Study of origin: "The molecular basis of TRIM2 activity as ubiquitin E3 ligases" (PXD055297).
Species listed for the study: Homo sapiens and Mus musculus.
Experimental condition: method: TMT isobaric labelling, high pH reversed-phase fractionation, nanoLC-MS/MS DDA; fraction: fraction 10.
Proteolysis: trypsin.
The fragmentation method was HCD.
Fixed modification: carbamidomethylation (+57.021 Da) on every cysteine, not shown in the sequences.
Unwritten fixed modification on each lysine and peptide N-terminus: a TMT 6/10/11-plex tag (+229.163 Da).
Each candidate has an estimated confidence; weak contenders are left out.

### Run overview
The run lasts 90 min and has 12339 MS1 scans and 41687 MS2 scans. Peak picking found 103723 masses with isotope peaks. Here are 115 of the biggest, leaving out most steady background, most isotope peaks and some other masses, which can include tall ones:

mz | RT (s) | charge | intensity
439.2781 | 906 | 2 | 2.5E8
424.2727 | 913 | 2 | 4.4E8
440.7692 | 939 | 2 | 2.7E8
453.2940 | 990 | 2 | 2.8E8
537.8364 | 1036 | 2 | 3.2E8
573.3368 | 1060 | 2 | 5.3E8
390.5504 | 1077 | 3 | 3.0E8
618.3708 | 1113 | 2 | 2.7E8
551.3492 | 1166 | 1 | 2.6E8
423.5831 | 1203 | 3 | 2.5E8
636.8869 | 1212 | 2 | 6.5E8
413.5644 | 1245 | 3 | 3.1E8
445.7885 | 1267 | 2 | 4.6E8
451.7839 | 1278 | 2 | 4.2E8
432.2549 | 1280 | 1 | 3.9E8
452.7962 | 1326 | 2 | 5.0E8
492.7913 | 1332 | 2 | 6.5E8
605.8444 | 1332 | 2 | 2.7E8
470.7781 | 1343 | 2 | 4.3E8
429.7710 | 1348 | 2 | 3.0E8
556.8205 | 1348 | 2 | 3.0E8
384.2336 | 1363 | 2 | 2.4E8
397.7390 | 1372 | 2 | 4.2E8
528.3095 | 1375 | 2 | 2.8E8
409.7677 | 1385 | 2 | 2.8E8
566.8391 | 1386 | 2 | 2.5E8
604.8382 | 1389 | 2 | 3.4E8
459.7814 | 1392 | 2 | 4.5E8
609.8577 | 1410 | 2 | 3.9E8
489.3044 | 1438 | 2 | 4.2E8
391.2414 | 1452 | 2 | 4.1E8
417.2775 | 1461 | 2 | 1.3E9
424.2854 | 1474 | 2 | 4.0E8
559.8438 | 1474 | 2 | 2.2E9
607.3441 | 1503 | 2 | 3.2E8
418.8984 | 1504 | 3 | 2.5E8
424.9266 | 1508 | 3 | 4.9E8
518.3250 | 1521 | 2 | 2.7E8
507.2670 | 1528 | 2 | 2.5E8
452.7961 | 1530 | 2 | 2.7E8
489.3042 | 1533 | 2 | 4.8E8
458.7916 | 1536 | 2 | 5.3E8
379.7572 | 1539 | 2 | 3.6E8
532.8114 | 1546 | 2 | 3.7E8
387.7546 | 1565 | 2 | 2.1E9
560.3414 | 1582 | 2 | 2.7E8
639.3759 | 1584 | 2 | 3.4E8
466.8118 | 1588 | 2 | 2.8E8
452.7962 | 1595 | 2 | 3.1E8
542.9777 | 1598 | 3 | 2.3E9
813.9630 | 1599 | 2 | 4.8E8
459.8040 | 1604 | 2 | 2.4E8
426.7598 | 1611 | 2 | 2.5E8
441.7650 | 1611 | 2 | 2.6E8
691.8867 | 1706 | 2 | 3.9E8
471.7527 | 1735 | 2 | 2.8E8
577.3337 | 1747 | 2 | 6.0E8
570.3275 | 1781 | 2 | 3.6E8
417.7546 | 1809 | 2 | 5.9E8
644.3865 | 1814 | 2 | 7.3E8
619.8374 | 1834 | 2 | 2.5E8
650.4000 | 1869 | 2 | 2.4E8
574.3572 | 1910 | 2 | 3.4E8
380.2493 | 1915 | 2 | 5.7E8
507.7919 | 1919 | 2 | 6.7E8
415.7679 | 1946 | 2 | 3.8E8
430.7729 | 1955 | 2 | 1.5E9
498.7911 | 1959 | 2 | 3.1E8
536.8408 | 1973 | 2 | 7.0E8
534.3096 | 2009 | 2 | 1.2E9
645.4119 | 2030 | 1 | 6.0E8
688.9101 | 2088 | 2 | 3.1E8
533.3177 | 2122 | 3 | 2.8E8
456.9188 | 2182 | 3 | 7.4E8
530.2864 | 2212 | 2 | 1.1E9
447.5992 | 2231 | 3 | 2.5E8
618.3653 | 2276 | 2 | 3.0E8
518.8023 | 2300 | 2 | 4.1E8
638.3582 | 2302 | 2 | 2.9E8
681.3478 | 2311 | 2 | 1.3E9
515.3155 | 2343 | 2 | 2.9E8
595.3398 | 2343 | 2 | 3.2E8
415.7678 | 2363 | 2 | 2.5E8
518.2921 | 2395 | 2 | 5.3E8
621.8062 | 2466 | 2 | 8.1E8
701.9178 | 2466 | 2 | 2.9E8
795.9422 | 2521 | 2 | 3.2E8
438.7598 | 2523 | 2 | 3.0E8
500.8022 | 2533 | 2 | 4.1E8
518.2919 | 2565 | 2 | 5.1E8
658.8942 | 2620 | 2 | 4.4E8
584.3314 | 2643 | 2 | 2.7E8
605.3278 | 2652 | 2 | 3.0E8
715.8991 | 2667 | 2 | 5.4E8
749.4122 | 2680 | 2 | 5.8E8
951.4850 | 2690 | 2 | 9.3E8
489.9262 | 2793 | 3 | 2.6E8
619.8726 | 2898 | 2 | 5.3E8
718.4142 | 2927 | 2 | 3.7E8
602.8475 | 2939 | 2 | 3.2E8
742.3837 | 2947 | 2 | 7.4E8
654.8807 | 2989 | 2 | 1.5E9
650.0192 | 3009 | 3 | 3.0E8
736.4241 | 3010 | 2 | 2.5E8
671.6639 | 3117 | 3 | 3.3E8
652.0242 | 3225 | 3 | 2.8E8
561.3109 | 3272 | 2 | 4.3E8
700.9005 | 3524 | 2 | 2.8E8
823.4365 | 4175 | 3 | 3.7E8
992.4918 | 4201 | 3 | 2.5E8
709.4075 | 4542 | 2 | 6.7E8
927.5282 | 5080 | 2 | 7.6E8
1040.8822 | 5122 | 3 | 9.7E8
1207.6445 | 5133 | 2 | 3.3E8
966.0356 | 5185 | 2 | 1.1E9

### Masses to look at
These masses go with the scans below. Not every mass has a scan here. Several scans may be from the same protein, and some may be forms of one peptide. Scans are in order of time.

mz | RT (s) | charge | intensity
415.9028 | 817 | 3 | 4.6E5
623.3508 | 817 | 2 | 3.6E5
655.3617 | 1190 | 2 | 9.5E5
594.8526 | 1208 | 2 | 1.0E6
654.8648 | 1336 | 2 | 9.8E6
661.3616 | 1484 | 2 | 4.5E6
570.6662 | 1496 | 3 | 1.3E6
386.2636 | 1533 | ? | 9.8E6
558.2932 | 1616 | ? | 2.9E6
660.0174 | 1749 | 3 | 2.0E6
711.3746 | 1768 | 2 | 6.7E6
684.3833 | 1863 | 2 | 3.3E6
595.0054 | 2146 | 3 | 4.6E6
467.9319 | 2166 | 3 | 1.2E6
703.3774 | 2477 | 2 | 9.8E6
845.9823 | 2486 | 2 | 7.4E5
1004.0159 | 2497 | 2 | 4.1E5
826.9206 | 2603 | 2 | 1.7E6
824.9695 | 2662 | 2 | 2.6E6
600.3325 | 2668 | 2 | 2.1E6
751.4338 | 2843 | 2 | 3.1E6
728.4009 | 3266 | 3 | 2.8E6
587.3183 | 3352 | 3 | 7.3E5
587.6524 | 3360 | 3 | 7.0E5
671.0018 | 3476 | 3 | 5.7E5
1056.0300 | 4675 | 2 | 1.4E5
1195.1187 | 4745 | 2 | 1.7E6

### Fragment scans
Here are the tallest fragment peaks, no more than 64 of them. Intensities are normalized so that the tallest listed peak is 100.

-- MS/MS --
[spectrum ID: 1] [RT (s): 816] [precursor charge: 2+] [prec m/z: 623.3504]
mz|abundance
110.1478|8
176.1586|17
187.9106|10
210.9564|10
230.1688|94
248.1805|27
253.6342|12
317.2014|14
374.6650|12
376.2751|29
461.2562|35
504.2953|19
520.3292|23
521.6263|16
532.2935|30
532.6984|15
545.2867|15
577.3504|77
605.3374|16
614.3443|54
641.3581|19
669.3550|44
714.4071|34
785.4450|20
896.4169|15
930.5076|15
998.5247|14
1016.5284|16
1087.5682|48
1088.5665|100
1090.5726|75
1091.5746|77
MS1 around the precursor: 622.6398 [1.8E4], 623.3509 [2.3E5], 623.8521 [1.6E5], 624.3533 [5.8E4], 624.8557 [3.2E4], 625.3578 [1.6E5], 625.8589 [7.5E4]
Top candidate: SGSAHGSGK
Probability correct: 99%
Other possibilities: none
Fragment assignments:
  230.17 tag ion
  317.20 b1
  376.28 y1
  461.26 b3
  504.30 a4
  520.33 y3
  532.29 b4
  577.35 y4
  614.34 p-H2O^2
  641.36 a5
  669.36 b5
  714.41 y5
  785.45 y6

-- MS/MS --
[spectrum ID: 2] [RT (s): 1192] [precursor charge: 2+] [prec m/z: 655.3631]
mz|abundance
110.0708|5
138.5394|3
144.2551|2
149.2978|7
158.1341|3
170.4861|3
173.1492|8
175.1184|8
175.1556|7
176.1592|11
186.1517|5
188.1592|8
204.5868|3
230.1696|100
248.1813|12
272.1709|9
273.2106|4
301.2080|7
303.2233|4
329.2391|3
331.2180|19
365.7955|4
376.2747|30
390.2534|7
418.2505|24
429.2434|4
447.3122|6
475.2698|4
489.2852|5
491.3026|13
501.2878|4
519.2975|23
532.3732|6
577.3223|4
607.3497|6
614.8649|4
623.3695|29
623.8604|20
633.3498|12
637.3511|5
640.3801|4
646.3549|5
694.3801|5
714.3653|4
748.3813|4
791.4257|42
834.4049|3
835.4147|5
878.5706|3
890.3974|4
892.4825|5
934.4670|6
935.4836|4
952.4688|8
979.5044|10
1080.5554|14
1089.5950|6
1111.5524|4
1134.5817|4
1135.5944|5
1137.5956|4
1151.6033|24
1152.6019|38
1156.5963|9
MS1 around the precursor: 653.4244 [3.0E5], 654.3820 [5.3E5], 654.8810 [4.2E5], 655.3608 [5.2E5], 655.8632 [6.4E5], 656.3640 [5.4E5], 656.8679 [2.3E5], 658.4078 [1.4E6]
Top candidate: TSTPSCAK
Probability correct: 99%
Other possibilities: none
Fragment assignments:
  230.17 tag ion
  303.22 a1
  331.22 b1
  376.27 y1
  390.25 a2
  418.25 b2
  447.31 y2
  491.30 a3
  501.29 b3-H2O
  519.30 b3
  607.35 y3
  646.35 p-H2O^2
  694.38 y4
  791.43 y5
  892.48 y6
  934.47 b7
  979.50 y7

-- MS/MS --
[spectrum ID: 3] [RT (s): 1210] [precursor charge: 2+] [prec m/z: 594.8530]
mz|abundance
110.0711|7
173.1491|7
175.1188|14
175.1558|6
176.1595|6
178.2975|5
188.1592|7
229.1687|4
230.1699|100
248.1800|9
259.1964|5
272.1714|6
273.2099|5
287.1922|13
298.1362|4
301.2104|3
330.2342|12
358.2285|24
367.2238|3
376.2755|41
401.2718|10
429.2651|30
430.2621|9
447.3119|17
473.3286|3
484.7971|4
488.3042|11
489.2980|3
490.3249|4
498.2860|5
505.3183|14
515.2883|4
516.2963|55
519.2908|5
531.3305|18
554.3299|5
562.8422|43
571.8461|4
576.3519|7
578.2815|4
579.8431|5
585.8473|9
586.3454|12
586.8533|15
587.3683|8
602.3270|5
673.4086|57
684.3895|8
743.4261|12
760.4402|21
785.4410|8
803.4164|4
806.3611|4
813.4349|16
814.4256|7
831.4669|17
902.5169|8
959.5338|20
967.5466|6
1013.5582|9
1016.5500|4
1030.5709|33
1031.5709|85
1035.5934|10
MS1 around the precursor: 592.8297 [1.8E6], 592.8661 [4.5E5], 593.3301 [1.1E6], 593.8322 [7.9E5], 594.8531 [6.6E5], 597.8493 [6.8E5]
Top candidate: GAASPAQ(deam)K
Probability correct: 99%
Other possibilities: none
Fragment assignments:
  230.17 tag ion
  259.20 a1
  287.19 b1
  330.23 a2
  358.23 b2
  376.28 y1
  401.27 a3
  429.27 b3
  488.30 a4
  498.29 b4-H2O
  505.32 y2
  516.30 b4
  576.35 y3
  585.85 p-H2O^2
  586.35 p-NH3^2
  673.41 y4
  684.39 b6
  760.44 y5
  785.44 a7
  813.43 b7
  831.47 y6
  902.52 y7

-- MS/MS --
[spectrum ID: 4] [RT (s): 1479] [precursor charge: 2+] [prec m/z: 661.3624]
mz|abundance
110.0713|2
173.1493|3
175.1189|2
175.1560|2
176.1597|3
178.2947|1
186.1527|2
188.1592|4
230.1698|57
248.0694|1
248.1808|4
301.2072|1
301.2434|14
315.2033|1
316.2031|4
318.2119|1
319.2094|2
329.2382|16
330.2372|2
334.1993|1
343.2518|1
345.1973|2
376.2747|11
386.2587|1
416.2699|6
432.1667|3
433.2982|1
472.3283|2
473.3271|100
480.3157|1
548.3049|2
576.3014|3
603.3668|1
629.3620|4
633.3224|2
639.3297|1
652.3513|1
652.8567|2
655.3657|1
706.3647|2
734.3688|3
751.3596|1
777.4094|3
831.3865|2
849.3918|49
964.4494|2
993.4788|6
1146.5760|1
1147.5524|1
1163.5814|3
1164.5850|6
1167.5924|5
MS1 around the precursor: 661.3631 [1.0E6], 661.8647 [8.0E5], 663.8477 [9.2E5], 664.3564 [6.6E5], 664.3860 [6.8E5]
Top candidate: VSCGTDPK
Probability correct: 99%
Other possibilities: none
Fragment assignments:
  230.17 tag ion
  248.07 int SC
  301.24 a1
  329.24 b1
  376.27 y1
  416.27 b2
  473.33 y2
  548.30 a3
  576.30 b3
  633.32 b4
  652.35 p-H2O^2
  652.86 p-H2O^2 M+1
  734.37 b5
  831.39 b6-H2O
  849.39 b6
  993.48 y7

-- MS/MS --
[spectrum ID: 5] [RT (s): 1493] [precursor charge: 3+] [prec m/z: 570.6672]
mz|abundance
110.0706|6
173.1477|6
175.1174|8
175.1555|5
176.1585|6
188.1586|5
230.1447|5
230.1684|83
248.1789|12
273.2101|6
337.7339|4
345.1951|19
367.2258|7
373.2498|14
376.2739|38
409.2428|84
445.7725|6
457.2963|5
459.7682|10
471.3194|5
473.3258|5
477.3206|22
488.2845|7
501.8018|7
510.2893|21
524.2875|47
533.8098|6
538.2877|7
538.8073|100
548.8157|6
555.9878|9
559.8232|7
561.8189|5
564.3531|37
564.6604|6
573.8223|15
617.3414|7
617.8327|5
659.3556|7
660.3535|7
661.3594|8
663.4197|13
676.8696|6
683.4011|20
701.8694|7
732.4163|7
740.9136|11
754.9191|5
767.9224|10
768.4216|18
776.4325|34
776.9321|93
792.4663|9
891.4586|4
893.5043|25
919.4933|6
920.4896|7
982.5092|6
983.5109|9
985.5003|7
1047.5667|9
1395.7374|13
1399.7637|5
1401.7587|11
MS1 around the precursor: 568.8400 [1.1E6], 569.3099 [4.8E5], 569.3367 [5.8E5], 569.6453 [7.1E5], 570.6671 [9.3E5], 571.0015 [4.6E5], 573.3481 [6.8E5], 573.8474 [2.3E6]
Top candidate: DKDTEVSTK
Probability correct: 99%
Other possibilities: none
Fragment assignments:
  230.17 tag ion
  345.20 b1
  376.27 y1
  409.24 b3^2
  459.77 b4^2
  477.32 y2
  524.29 b5^2
  564.35 y3
  564.66 p-H2O^3
  573.82 b6^2
  617.34 b7^2
  663.42 y4
  683.40 y8^2
  792.47 y5
  893.50 y6
  1047.57 b5

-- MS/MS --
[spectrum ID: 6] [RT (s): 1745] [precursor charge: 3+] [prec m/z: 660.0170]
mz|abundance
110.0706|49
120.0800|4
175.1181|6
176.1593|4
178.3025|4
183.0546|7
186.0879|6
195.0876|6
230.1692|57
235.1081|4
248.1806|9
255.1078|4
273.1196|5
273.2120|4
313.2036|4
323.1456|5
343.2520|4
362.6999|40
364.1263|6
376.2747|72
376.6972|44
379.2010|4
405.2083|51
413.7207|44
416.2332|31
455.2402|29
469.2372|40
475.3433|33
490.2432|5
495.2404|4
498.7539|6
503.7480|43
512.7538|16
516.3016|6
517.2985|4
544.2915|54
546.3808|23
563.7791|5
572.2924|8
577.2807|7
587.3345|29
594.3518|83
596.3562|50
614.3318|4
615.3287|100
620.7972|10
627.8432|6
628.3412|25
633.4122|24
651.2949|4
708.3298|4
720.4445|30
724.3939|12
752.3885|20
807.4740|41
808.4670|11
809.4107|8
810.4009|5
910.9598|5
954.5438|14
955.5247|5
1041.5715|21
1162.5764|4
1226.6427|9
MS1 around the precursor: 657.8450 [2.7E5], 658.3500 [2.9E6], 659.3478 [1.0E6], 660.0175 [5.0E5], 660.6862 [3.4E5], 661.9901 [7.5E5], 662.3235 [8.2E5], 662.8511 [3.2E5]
Top candidate: ADQAHGQSFSSSAVK
Probability correct: 99%
Other possibilities: none
Fragment assignments:
  110.07 imm. H
  120.08 imm. F
  186.09 int GQ
  195.09 int HG
  230.17 tag ion
  235.11 int SF
  255.11 int GQS-H2O
  273.12 int GQS
  273.21 a1
  323.15 int HGQ
  376.27 y1
  376.70 b5^2
  405.21 b6^2
  416.23 b2
  469.24 b7^2
  475.34 y2
  503.75 b8-H2O^2
  512.75 b8^2
  516.30 a3
  544.29 b3
  546.38 y3
  577.28 b9-H2O^2
  587.33 a4
  615.33 b4
  620.80 b10-H2O^2
  633.41 y4
  720.44 y5
  724.39 a5
  752.39 b5
  807.47 y6
  809.41 b6
  954.54 y7
  1041.57 y8

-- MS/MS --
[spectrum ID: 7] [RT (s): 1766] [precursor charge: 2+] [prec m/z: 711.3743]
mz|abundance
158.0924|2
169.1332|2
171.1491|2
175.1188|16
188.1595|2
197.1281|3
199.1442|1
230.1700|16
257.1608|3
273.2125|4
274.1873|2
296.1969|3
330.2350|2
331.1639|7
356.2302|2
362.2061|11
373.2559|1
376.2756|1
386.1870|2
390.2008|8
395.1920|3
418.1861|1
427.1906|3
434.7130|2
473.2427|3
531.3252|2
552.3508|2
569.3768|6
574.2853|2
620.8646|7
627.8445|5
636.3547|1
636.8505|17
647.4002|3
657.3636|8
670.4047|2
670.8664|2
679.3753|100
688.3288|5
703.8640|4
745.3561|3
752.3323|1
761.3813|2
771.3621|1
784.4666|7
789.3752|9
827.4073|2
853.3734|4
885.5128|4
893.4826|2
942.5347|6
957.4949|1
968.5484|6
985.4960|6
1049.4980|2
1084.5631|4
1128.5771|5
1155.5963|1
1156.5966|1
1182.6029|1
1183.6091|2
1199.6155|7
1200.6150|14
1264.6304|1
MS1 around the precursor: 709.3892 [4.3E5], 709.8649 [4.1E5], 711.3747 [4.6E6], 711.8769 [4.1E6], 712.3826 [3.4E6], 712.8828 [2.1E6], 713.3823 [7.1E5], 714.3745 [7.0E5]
Top candidate: CM(ox)TNTPVVVR
Probability correct: 99%
Other possibilities: none
Fragment assignments:
  158.09 y1-NH3
  175.12 y1
  230.17 tag ion
  257.16 y2-NH3
  274.19 y2
  356.23 y3-NH3
  362.21 a1
  373.26 y3
  390.20 b1
  552.35 y5-NH3
  569.38 y5
  574.29 b3-CH4SO
  679.38 p-CH4SO^2
  688.33 b4-CH4SO
  752.33 b4
  784.47 y7
  789.38 b5-CH4SO
  853.37 b5
  885.51 y8
  968.55 y9-CH4SO
  985.50 b7-CH4SO
  1049.50 b7
  1084.56 b8-CH4SO

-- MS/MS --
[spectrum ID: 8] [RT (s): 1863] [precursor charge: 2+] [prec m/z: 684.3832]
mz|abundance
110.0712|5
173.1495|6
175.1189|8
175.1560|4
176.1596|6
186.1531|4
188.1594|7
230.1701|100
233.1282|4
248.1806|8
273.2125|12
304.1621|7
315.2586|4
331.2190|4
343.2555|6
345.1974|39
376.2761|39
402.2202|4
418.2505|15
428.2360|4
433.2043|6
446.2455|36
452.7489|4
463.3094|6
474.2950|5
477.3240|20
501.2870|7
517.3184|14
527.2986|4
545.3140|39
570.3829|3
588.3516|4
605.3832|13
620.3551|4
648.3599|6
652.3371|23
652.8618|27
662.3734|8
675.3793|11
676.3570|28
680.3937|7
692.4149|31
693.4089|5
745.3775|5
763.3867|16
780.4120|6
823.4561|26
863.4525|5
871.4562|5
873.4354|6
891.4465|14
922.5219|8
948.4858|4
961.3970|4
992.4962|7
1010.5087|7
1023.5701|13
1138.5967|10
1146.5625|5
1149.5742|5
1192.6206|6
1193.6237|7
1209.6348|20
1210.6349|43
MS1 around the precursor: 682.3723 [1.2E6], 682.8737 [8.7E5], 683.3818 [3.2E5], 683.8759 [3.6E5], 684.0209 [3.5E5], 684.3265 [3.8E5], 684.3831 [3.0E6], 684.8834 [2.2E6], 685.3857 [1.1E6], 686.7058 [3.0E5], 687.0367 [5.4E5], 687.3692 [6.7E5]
Top candidate: DTVMSQTK
Probability correct: 99%
Other possibilities: none
Fragment assignments:
  230.17 tag ion
  345.20 b1
  376.28 y1
  418.25 a2
  428.24 b2-H2O
  446.25 b2
  477.32 y2
  517.32 a3
  527.30 b3-H2O
  545.31 b3
  588.35 y3-NH3
  605.38 y3
  648.36 a4
  675.38 p-H2O^2
  676.36 b4
  692.41 y4
  745.38 b5-H2O
  763.39 b5
  823.46 y5
  863.45 a6
  873.44 b6-H2O
  891.45 b6
  922.52 y6
  992.50 b7
  1023.57 y7

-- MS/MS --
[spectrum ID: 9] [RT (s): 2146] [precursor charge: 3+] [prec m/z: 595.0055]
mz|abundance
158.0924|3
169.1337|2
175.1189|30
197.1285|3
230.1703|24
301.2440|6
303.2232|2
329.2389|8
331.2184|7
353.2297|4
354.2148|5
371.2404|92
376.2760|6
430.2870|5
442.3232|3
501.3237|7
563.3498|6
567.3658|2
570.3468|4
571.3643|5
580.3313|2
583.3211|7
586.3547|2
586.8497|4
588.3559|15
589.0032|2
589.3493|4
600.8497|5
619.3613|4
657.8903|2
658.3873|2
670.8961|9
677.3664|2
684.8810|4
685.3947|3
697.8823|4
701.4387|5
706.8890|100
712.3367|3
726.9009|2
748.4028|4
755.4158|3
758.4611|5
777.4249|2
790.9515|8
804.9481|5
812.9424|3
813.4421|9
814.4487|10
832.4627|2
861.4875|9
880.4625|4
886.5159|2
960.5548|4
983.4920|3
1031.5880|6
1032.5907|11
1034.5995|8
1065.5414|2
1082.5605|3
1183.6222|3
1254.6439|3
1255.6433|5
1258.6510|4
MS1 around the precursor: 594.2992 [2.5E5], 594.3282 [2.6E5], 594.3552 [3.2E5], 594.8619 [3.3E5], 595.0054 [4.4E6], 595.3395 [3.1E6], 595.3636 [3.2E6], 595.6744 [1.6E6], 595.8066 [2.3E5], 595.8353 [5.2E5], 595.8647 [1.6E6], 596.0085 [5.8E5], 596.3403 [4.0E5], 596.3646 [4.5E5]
Top candidate: TVASLGQGTRPDPVR
Probability correct: 99%
Other possibilities: none
Fragment assignments:
  158.09 y1-NH3
  169.13 int PV-CO
  175.12 y1
  197.13 int PV
  230.17 tag ion
  303.22 a1
  331.22 b1
  353.23 y3-H2O
  354.21 y3-NH3
  371.24 y3
  430.29 b2
  501.32 b3
  570.35 b4-H2O
  583.32 y5
  588.36 b4
  589.00 p-H2O^3
  600.85 b10^2
  677.37 y13^2
  697.88 b12-H2O^2
  701.44 b5
  706.89 b12^2
  726.90 y14^2
  755.42 b13^2
  758.46 b6
  804.95 b14^2
  880.46 y8-NH3
  886.52 b7
  1065.54 y10-NH3

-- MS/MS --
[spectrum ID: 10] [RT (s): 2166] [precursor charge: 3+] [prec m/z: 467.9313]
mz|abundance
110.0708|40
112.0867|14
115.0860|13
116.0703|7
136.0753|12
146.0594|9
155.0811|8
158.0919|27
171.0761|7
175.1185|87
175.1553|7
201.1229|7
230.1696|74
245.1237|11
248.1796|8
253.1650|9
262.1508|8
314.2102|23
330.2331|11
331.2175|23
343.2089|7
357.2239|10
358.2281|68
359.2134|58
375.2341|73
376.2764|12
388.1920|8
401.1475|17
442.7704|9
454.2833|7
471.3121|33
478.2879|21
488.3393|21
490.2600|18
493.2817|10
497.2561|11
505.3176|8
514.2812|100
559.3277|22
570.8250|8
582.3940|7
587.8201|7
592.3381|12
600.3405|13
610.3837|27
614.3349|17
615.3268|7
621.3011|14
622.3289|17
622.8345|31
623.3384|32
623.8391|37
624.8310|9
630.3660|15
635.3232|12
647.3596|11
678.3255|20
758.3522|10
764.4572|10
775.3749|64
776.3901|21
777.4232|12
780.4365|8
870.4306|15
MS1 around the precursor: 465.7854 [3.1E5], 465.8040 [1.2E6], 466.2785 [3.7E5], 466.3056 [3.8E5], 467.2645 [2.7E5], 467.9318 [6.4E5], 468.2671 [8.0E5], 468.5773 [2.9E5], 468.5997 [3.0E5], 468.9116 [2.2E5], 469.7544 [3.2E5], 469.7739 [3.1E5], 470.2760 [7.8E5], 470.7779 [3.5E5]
Top candidate: QLRPGMDLSR
Probability correct: 99%
Other possibilities: none
Fragment assignments:
  112.09 imm. R-NH3
  155.08 int PG
  158.09 y1-NH3
  175.12 y1
  201.12 int LS
  230.17 tag ion
  245.12 y2-NH3
  262.15 y2
  314.21 b3^2
  330.23 a1
  357.22 y3-H2O
  358.23 b1
  375.23 y3
  388.19 y7^2
  401.15 int PGMD
  454.28 b2-NH3
  471.31 b2
  490.26 y4
  514.28 b7^2
  570.83 b8^2
  610.38 b3-NH3
  614.33 b9^2
  621.30 y5
  678.33 y6
  758.35 y7-NH3
  764.46 b5-NH3
  775.37 y7

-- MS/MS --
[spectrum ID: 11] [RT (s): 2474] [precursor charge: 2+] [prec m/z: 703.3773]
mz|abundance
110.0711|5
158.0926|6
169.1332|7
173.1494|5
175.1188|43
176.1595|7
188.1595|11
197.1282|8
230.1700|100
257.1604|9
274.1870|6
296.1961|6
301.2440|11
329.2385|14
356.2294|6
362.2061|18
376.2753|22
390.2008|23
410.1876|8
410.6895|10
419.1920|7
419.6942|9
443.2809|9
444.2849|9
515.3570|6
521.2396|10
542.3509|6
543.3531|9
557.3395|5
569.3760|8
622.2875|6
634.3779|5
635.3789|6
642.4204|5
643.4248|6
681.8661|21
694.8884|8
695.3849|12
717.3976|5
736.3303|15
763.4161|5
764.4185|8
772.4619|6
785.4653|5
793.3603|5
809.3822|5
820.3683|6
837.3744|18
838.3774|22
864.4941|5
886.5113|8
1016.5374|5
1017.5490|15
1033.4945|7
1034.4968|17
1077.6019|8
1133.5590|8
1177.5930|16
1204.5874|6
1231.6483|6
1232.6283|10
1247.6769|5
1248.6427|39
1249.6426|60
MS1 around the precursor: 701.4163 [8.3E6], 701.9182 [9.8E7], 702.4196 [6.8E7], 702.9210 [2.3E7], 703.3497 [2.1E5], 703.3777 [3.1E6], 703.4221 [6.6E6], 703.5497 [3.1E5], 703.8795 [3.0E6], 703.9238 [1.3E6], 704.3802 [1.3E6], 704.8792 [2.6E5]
Compared with scan 7, this peptide measures about 15.99 Da lighter. Recurring here: that scan's b1, y1, y2 and y5. Shifted by that mass: that scan's b4 to 736.33, b5 to 837.37, b7 to 1033.49.
Top candidate: CMTNTPVVVR
Probability correct: 99%
Other possibilities: none
Fragment assignments:
  158.09 y1-NH3
  175.12 y1
  230.17 tag ion
  257.16 y2-NH3
  274.19 y2
  296.20 int PVV
  356.23 y3-NH3
  362.21 a1
  390.20 b1
  521.24 b2
  569.38 y5
  622.29 b3
  736.33 b4
  809.38 a5
  837.37 b5
  1033.49 b7

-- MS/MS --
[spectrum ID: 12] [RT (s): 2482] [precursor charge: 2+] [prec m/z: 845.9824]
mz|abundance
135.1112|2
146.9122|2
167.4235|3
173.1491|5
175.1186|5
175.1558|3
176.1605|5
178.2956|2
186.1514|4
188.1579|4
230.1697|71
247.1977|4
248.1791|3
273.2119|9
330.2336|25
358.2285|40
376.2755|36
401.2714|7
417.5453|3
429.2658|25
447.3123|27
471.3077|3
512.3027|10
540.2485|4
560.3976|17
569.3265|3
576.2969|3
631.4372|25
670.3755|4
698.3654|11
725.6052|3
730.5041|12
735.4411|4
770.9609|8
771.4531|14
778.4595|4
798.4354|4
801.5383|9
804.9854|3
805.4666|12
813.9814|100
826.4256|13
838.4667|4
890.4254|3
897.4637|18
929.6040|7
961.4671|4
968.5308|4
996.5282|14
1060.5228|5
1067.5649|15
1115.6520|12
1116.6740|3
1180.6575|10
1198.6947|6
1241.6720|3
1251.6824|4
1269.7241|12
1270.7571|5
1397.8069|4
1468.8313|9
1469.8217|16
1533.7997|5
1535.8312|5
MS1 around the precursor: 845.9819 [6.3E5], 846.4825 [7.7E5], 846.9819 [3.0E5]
Top candidate: QAM(ox)GEQAVALAK
Probability correct: 99%
Other possibilities: none
Fragment assignments:
  230.17 tag ion
  330.23 a1
  358.23 b1
  376.28 y1
  401.27 y6^2
  429.27 b2
  447.31 y2
  512.30 b3-CH4SO
  560.40 y3
  569.33 b4-CH4SO
  576.30 b3
  631.44 y4
  698.37 b5-CH4SO
  730.50 y5
  801.54 y6
  813.98 p-CH4SO^2
  826.43 b6-CH4SO
  890.43 b6
  897.46 b7-CH4SO
  929.60 y7
  961.47 b7
  996.53 b8-CH4SO
  1060.52 b8
  1067.56 b9-CH4SO
  1115.65 y9
  1180.66 b10-CH4SO
  1198.69 y10-CH4SO
  1251.68 b11-CH4SO

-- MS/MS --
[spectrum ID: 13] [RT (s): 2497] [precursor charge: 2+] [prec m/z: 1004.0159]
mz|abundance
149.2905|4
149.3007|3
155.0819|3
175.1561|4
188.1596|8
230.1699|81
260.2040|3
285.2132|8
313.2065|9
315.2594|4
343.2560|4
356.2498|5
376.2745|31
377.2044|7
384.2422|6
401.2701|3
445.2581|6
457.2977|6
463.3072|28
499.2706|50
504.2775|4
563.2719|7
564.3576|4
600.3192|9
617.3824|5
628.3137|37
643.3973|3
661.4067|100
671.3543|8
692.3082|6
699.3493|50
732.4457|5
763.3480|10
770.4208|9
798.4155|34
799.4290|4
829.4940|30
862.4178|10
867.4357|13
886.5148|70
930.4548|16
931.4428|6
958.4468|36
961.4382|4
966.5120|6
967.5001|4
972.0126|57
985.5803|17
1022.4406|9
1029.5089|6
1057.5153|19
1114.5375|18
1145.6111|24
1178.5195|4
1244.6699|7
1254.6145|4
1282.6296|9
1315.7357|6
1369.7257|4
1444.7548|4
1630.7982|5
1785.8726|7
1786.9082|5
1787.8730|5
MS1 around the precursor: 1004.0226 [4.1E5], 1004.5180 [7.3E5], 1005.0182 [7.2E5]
Top candidate: M(ox)ADEAVCVGPAPTSK
Probability correct: 99%
Other possibilities: none
Fragment assignments:
  230.17 tag ion
  376.27 y1
  377.20 b1
  384.24 b2-CH4SO
  463.31 y2
  499.27 b3-CH4SO
  563.27 b3
  564.36 y3
  628.31 b4-CH4SO
  643.40 y4-H2O
  661.41 y4
  692.31 b4
  699.35 b5-CH4SO
  732.45 y5
  763.35 b5
  798.42 b6-CH4SO
  829.49 y6
  862.42 b6
  886.51 y7
  958.45 b7-CH4SO
  972.01 p-CH4SO^2
  985.58 y8
  1022.44 b7
  1057.52 b8-CH4SO
  1114.54 b9-CH4SO
  1145.61 y9
  1178.52 b9
  1244.67 y10
  1282.63 b11-CH4SO
  1315.74 y11
  1444.75 y12
  1630.80 y14

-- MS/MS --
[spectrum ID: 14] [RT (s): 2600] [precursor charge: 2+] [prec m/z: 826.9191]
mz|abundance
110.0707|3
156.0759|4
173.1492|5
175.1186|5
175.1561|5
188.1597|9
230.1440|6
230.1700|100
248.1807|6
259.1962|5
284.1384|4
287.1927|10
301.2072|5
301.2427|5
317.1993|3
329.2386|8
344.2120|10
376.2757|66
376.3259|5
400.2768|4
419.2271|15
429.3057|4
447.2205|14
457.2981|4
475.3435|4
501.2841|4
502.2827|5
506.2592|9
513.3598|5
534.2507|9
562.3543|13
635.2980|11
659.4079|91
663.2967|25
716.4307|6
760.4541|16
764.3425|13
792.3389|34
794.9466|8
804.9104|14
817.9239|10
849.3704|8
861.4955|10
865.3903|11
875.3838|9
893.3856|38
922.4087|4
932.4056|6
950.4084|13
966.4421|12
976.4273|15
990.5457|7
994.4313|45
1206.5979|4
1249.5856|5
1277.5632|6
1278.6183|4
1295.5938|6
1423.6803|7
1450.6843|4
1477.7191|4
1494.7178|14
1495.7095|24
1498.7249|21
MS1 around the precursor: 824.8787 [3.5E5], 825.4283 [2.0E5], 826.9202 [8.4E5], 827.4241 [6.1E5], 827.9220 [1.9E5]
Top candidate: GCSEETTPWK
Probability correct: 99%
Other possibilities: none
Fragment assignments:
  230.17 tag ion
  259.20 a1
  284.14 int PW
  287.19 b1
  376.28 y1
  419.23 a2
  447.22 b2
  506.26 a3
  534.25 b3
  562.35 y2
  635.30 a4
  659.41 y3
  663.30 b4
  760.45 y4
  764.34 a5
  792.34 b5
  817.92 p-H2O^2
  861.50 y5
  865.39 a6
  875.38 b6-H2O
  893.39 b6
  966.44 a7
  976.43 b7-H2O
  990.55 y6
  994.43 b7
  1277.56 b9

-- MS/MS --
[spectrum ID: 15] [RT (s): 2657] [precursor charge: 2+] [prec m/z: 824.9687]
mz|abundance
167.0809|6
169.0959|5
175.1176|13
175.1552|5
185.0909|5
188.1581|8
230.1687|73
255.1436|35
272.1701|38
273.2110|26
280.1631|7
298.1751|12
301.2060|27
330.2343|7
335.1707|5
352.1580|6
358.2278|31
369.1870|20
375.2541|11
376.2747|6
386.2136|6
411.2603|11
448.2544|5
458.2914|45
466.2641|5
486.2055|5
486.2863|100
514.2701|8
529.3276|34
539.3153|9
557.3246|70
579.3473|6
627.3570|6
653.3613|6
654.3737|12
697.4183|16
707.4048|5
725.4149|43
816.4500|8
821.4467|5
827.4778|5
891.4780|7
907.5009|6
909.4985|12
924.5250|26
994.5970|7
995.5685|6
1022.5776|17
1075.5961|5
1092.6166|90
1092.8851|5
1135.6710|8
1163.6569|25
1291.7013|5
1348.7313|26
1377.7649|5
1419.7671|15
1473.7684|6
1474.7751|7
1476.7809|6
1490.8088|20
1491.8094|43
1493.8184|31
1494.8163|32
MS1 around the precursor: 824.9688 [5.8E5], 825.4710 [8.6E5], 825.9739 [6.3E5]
Top candidate: AGQAPAPSLLQNPR
Probability correct: 99%
Other possibilities: none
Fragment assignments:
  167.08 int PS-H2O
  169.10 int AP
  175.12 y1
  185.09 int PS
  230.17 tag ion
  255.14 y2-NH3
  272.17 y2
  273.21 a1
  280.16 int PSL-H2O
  298.18 int PSL
  301.21 b1
  330.23 a2
  358.23 b2
  369.19 y3-NH3
  386.21 y3
  411.26 int PSLL
  458.29 a3
  466.26 int PAPSL
  486.29 b3
  514.27 y4
  529.33 a4
  539.32 b4-H2O
  557.32 b4
  579.35 int PAPSLL
  627.36 y5
  653.36 int PSLLQN
  654.37 b5
  697.42 a6
  707.40 b6-H2O
  725.41 b6
  816.45 p-NH3^2
  827.48 y7
  891.48 b8-H2O
  907.50 y8-NH3
  909.50 b8
  924.53 y8
  995.57 y9
  1022.58 b9
  1075.60 y10-NH3
  1092.62 y10
  1135.67 b10
  1163.66 y11
  1291.70 y12
  1348.73 y13
  1377.76 b12

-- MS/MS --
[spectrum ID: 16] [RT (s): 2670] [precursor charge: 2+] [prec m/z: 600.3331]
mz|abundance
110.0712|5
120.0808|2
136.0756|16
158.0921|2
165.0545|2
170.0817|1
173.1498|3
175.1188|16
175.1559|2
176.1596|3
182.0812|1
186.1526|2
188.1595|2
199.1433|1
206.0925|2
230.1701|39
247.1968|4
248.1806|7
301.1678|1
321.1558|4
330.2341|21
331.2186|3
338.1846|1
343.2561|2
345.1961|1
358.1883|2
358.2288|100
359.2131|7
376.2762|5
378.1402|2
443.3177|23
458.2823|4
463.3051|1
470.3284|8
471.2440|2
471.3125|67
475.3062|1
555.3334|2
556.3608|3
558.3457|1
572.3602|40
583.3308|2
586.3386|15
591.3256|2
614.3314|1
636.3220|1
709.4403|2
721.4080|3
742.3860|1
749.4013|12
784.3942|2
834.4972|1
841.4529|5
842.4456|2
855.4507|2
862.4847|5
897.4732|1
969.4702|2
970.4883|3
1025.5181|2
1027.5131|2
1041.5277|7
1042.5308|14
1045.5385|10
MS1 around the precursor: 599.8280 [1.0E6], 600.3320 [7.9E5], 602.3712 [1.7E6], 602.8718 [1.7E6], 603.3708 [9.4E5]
Top candidate: EVQYLYR
Probability correct: 99%
Other possibilities: none
Fragment assignments:
  136.08 imm. Y
  158.09 y1-NH3
  175.12 y1
  230.17 tag ion
  321.16 y2-NH3
  331.22 a1
  338.18 y2
  359.21 b1
  458.28 b2
  558.35 a3
  586.34 b3
  591.33 p-H2O^2
  614.33 y4
  721.41 a4
  742.39 y5
  749.40 b4
  841.45 y6
  862.48 b5

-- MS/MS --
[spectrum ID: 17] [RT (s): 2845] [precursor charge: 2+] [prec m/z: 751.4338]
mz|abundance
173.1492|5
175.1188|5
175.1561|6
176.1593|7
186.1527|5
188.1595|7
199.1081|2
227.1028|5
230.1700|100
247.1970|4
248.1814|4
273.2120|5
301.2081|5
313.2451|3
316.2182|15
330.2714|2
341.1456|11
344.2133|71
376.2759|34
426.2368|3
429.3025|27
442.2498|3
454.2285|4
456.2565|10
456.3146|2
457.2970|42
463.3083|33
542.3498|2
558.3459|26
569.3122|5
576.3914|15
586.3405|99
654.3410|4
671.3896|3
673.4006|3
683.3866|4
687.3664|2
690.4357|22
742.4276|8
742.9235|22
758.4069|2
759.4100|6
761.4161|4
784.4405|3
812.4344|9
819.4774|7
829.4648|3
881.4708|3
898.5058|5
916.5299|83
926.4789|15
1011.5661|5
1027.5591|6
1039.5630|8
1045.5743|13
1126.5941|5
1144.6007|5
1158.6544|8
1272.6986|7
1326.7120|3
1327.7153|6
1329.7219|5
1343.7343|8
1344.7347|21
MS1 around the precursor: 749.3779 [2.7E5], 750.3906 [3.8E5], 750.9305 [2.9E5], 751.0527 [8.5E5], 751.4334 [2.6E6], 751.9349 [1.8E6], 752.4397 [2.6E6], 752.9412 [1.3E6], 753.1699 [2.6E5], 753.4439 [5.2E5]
Top candidate: NLEPENLSK
Probability correct: 99%
Other possibilities: none
Fragment assignments:
  199.11 int EP-CO
  227.10 int EP
  230.17 tag ion
  316.22 a1
  341.15 int PEN
  344.21 b1
  376.28 y1
  429.30 a2
  454.23 int PENL
  457.30 b2
  463.31 y2
  558.35 a3
  569.31 b3-NH3
  576.39 y3
  586.34 b3
  683.39 b4
  690.44 y4
  742.43 p-H2O^2
  742.92 p-NH3^2
  784.44 a5
  812.43 b5
  819.48 y5
  916.53 y6
  926.48 b6
  1011.57 a7
  1027.56 y7-H2O
  1039.56 b7
  1045.57 y7
  1126.59 b8
  1158.65 y8

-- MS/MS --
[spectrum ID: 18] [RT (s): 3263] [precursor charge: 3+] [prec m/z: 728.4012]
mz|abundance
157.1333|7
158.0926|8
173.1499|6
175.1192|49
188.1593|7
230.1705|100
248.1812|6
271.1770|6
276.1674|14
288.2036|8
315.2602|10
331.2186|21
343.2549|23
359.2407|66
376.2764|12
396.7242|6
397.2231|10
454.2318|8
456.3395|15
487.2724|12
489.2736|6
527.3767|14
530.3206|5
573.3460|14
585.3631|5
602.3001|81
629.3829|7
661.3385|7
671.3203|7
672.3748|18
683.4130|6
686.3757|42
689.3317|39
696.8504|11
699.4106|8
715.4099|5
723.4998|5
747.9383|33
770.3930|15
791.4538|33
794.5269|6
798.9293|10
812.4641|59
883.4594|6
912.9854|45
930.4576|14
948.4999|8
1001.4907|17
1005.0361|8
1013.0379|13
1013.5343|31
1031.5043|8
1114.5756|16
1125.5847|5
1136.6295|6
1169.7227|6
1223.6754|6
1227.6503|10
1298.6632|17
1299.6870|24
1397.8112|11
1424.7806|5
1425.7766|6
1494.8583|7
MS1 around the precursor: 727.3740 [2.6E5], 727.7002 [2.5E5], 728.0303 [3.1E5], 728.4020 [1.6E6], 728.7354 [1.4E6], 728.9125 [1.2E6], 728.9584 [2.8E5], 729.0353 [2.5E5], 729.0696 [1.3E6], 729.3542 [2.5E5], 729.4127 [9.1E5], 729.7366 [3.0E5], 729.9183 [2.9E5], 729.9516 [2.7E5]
Top candidate: EQDSPPMKPGALDAIR
Probability correct: 99%
Other possibilities: none
Fragment assignments:
  158.09 y1-NH3
  175.12 y1
  230.17 tag ion
  271.18 y2-NH3
  288.20 y2
  331.22 a1
  359.24 y3
  454.23 int PGALD
  487.27 b2
  585.36 y9^2
  602.30 b3
  661.34 a4
  671.32 b4-H2O
  683.41 int PPMK
  686.38 b8^2
  689.33 b4
  699.41 y11^2
  715.41 y7
  747.94 y12^2
  791.45 y13^2
  798.93 b11^2
  812.46 y8
  912.99 b13^2
  948.50 b14^2
  1005.04 b15^2
  1169.72 y9
  1397.81 y11
  1494.86 y12

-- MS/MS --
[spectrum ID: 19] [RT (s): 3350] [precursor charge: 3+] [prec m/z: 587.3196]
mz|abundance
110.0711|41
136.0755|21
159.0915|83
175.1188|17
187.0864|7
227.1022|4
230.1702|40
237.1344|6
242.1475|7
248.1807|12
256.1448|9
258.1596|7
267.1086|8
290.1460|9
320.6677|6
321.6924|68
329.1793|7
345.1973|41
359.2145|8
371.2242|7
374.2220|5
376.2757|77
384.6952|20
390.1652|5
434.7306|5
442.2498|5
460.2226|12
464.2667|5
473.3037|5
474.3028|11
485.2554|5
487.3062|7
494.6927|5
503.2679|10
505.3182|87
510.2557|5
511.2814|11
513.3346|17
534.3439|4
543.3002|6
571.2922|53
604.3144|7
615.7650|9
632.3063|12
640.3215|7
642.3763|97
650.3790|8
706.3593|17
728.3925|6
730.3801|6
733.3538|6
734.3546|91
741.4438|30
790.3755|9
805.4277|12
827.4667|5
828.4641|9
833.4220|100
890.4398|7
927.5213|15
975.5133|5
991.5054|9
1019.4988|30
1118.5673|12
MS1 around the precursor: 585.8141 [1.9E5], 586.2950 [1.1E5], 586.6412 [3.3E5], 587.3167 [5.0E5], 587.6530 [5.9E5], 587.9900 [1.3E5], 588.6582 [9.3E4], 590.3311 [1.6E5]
Top candidate: DPEYVWVHEK
Probability correct: 99%
Other possibilities: none
Fragment assignments:
  110.07 imm. H
  136.08 imm. Y
  159.09 imm. W
  227.10 int PE
  230.17 tag ion
  237.13 int VH
  267.11 int HE
  321.69 y3^2
  345.20 b1
  371.22 y4^2
  376.28 y1
  390.17 int PEY
  442.25 b2
  464.27 y5^2
  487.31 y2-H2O
  505.32 y2
  543.30 a3
  571.29 b3
  642.38 y3
  706.36 a4
  734.35 b4
  741.44 y4
  805.43 a5
  833.42 b5
  927.52 y5
  991.51 a6
  1019.50 b6
  1118.57 b7

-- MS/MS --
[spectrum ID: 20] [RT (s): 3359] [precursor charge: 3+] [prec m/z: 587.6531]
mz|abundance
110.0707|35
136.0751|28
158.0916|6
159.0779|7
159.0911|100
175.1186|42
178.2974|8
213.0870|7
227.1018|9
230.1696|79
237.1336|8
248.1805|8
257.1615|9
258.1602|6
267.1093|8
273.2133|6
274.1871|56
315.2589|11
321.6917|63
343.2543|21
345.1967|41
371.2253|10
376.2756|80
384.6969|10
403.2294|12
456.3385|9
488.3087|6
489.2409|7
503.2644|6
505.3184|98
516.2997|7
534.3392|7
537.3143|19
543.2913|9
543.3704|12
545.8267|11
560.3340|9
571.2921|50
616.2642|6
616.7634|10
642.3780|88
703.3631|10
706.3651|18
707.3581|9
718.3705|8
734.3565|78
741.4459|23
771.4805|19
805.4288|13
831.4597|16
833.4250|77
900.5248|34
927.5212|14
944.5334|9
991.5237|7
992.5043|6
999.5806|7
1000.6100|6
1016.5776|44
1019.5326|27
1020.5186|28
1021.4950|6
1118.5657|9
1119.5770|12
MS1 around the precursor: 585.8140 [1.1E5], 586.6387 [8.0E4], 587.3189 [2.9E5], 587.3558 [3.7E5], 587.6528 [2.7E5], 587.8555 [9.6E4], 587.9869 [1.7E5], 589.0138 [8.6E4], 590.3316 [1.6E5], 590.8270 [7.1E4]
Top candidate: DPEYVWVHEK isolated at M+1
Probability correct: 99%
Other possibilities: none
Fragment assignments:
  110.07 imm. H
  136.08 imm. Y
  159.09 imm. W
  227.10 int PE
  230.17 tag ion
  237.13 int VH
  267.11 int HE
  321.69 y3^2
  345.20 b1
  371.23 y4^2
  376.28 y1
  505.32 y2
  571.29 b3
  642.38 y3
  706.37 a4
  734.36 b4
  741.45 y4
  805.43 a5
  833.43 b5
  927.52 y5
  1118.57 b7
  1119.58 b7 M+1

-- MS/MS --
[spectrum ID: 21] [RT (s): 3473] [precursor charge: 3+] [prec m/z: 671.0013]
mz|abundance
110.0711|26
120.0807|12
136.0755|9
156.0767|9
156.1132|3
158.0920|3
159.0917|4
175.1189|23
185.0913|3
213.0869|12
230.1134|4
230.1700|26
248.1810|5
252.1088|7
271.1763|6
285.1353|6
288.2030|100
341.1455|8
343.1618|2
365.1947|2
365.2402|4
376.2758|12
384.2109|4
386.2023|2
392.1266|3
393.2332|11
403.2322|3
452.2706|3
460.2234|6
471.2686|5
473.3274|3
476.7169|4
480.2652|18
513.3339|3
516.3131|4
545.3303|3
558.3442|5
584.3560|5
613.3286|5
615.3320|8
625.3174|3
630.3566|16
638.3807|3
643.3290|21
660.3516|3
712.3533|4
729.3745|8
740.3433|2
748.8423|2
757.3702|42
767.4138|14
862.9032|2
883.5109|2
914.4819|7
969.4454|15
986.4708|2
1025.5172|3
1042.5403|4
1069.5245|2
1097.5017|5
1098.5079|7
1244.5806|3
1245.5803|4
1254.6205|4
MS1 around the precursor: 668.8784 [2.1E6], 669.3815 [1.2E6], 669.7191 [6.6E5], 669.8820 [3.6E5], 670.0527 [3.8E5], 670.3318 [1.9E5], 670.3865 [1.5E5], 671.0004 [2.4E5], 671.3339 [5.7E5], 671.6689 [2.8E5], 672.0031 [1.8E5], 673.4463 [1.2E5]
Top candidate: YSYNPDQFHNIDIR
Probability correct: 99%
Other possibilities: none
Fragment assignments:
  110.07 imm. H
  120.08 imm. F
  136.08 imm. Y
  158.09 y1-NH3
  175.12 y1
  185.09 int PD-CO
  213.09 int PD
  230.17 tag ion
  252.11 int HN
  271.18 y2-NH3
  285.14 int FH
  288.20 y2
  341.15 int PDQ
  343.16 int NID
  365.19 int HNI
  365.24 a1
  384.21 y6^2
  386.20 y3-NH3
  393.23 b1
  403.23 y3
  452.27 a2
  480.27 b2
  516.31 y4
  613.33 y5-NH3
  615.33 a3
  625.32 b3-H2O
  630.36 y5
  643.33 b3
  729.37 a4
  740.34 b4-NH3
  757.37 b4
  767.41 y6
  914.48 y7
  969.45 b6
  1025.52 y8-NH3
  1042.54 y8
  1097.50 b7
  1244.58 b8
  1245.58 b8 M+1
  1254.62 y10

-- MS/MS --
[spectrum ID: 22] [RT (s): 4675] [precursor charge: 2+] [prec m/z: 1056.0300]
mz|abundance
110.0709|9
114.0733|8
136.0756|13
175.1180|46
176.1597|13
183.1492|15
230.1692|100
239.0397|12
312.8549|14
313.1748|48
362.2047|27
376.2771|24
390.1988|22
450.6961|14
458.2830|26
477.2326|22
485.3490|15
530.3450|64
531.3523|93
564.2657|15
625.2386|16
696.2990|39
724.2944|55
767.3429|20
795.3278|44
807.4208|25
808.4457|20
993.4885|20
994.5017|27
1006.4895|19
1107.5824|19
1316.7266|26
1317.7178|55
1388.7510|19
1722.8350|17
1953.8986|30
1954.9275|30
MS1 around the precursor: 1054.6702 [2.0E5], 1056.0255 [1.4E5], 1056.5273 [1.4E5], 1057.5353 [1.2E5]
Top candidate: CSSCAPIIGEYAGEVLR
Probability correct: 99%
Other possibilities: none
Fragment assignments:
  136.08 imm. Y
  175.12 y1
  230.17 tag ion
  362.20 a1
  390.20 b1
  477.23 b2
  564.27 b3
  696.30 a4
  724.29 b4
  795.33 b5
  807.42 y7
  993.49 y9
  1316.73 y12

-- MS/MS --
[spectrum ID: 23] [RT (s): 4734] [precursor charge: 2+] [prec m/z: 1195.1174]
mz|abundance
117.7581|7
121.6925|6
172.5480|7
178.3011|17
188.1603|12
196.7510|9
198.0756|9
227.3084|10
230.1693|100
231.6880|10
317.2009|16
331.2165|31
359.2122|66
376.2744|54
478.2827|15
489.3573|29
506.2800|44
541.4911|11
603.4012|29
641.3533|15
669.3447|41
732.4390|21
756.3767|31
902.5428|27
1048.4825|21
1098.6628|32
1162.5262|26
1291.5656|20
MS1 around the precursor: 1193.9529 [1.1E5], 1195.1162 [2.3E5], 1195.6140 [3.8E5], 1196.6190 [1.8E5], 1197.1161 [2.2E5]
Top candidate: EFYSYENEPVGIENLK
Probability correct: 99%
Other possibilities: none
Fragment assignments:
  230.17 tag ion
  331.22 a1
  359.21 b1
  376.27 y1
  478.28 a2
  489.36 y2
  506.28 b2
  603.40 y3
  641.35 a3
  669.34 b3
  732.44 y4
  756.38 b4
  902.54 y6
  1048.48 b6
  1098.66 y8
  1162.53 b7
  1291.57 b8

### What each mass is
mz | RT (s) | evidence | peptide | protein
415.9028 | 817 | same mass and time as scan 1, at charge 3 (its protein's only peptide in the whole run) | SGSAHGSGK | Tra2b (rests on one peptide)
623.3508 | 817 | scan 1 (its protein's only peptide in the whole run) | SGSAHGSGK | Tra2b (rests on one peptide)
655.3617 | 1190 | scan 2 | TSTPSCAK | Mapt
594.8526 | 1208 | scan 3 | GAASPAQ(deam)K | Mapt
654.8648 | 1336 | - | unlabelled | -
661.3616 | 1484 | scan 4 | VSCGTDPK | Maged2
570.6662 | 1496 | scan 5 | DKDTEVSTK | Rtn1
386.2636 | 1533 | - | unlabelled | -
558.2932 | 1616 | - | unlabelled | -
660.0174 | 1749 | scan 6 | ADQAHGQSFSSSAVK | Tmem201
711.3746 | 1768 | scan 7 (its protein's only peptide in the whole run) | CM(ox)TNTPVVVR | Pycr2 (or a close relative) (rests on one peptide)
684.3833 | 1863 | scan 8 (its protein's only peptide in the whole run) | DTVMSQTK | Pomk (rests on one peptide)
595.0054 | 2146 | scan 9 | TVASLGQGTRPDPVR | Ddx10
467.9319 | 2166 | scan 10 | QLRPGMDLSR | Osbpl5
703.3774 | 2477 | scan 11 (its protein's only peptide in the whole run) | CMTNTPVVVR | Pycr2 (or a close relative) (rests on one peptide)
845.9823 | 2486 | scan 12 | QAM(ox)GEQAVALAK | Pcca
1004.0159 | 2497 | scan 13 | M(ox)ADEAVCVGPAPTSK | Pcca
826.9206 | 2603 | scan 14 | GCSEETTPWK | Tmem201
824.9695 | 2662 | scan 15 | AGQAPAPSLLQNPR | Osbpl5
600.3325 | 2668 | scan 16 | EVQYLYR | Ddx10
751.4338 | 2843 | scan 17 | NLEPENLSK | Mttp
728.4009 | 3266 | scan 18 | EQDSPPMKPGALDAIR | Rtn1
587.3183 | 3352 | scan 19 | DPEYVWVHEK | Ddx10
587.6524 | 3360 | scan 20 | DPEYVWVHEK isolated at M+1 | Ddx10
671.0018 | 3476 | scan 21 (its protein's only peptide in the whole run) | YSYNPDQFHNIDIR | Hecw1 (rests on one peptide)
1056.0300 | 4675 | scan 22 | CSSCAPIIGEYAGEVLR | Tspan13
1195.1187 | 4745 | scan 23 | EFYSYENEPVGIENLK | Mttp

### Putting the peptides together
- Scans 2 and 3: 2 peptides of Microtubule-associated protein tau (Mapt, P10637). These scans cover residues 368-375 and 448-455 of its 733 residues.
- Scans 5 and 18: 2 peptides of Reticulon-1 (Rtn1, Q8K0T0). These scans cover residues 224-232 and 484-499 of its 780 residues.
- Scans 6 and 14: 2 peptides of Transmembrane protein 201 (Tmem201, A2A8U2). These scans cover residues 196-210 and 623-632 of its 664 residues.
- Scans 9, 16, 19 and 20: 3 peptides of Probable ATP-dependent RNA helicase DDX10 (Ddx10, Q80Y44). These scans cover residues 4-18, 270-279 and 325-331 of its 875 residues.
- Scans 10 and 15: 2 peptides of Oxysterol-binding protein-related protein 5 (Osbpl5, Q9ER64). These scans cover residues 376-385 and 841-854 of its 874 residues.
- Scans 12 and 13: 2 peptides of Propionyl-CoA carboxylase alpha chain, mitochondrial (Pcca, Q91ZA3). These scans cover residues 101-115 and 310-321 of its 724 residues.
- Scans 17 and 23: 2 peptides of Microsomal triglyceride transfer protein large subunit (Mttp, O08601). These scans cover residues 134-149 and 314-322 of its 894 residues.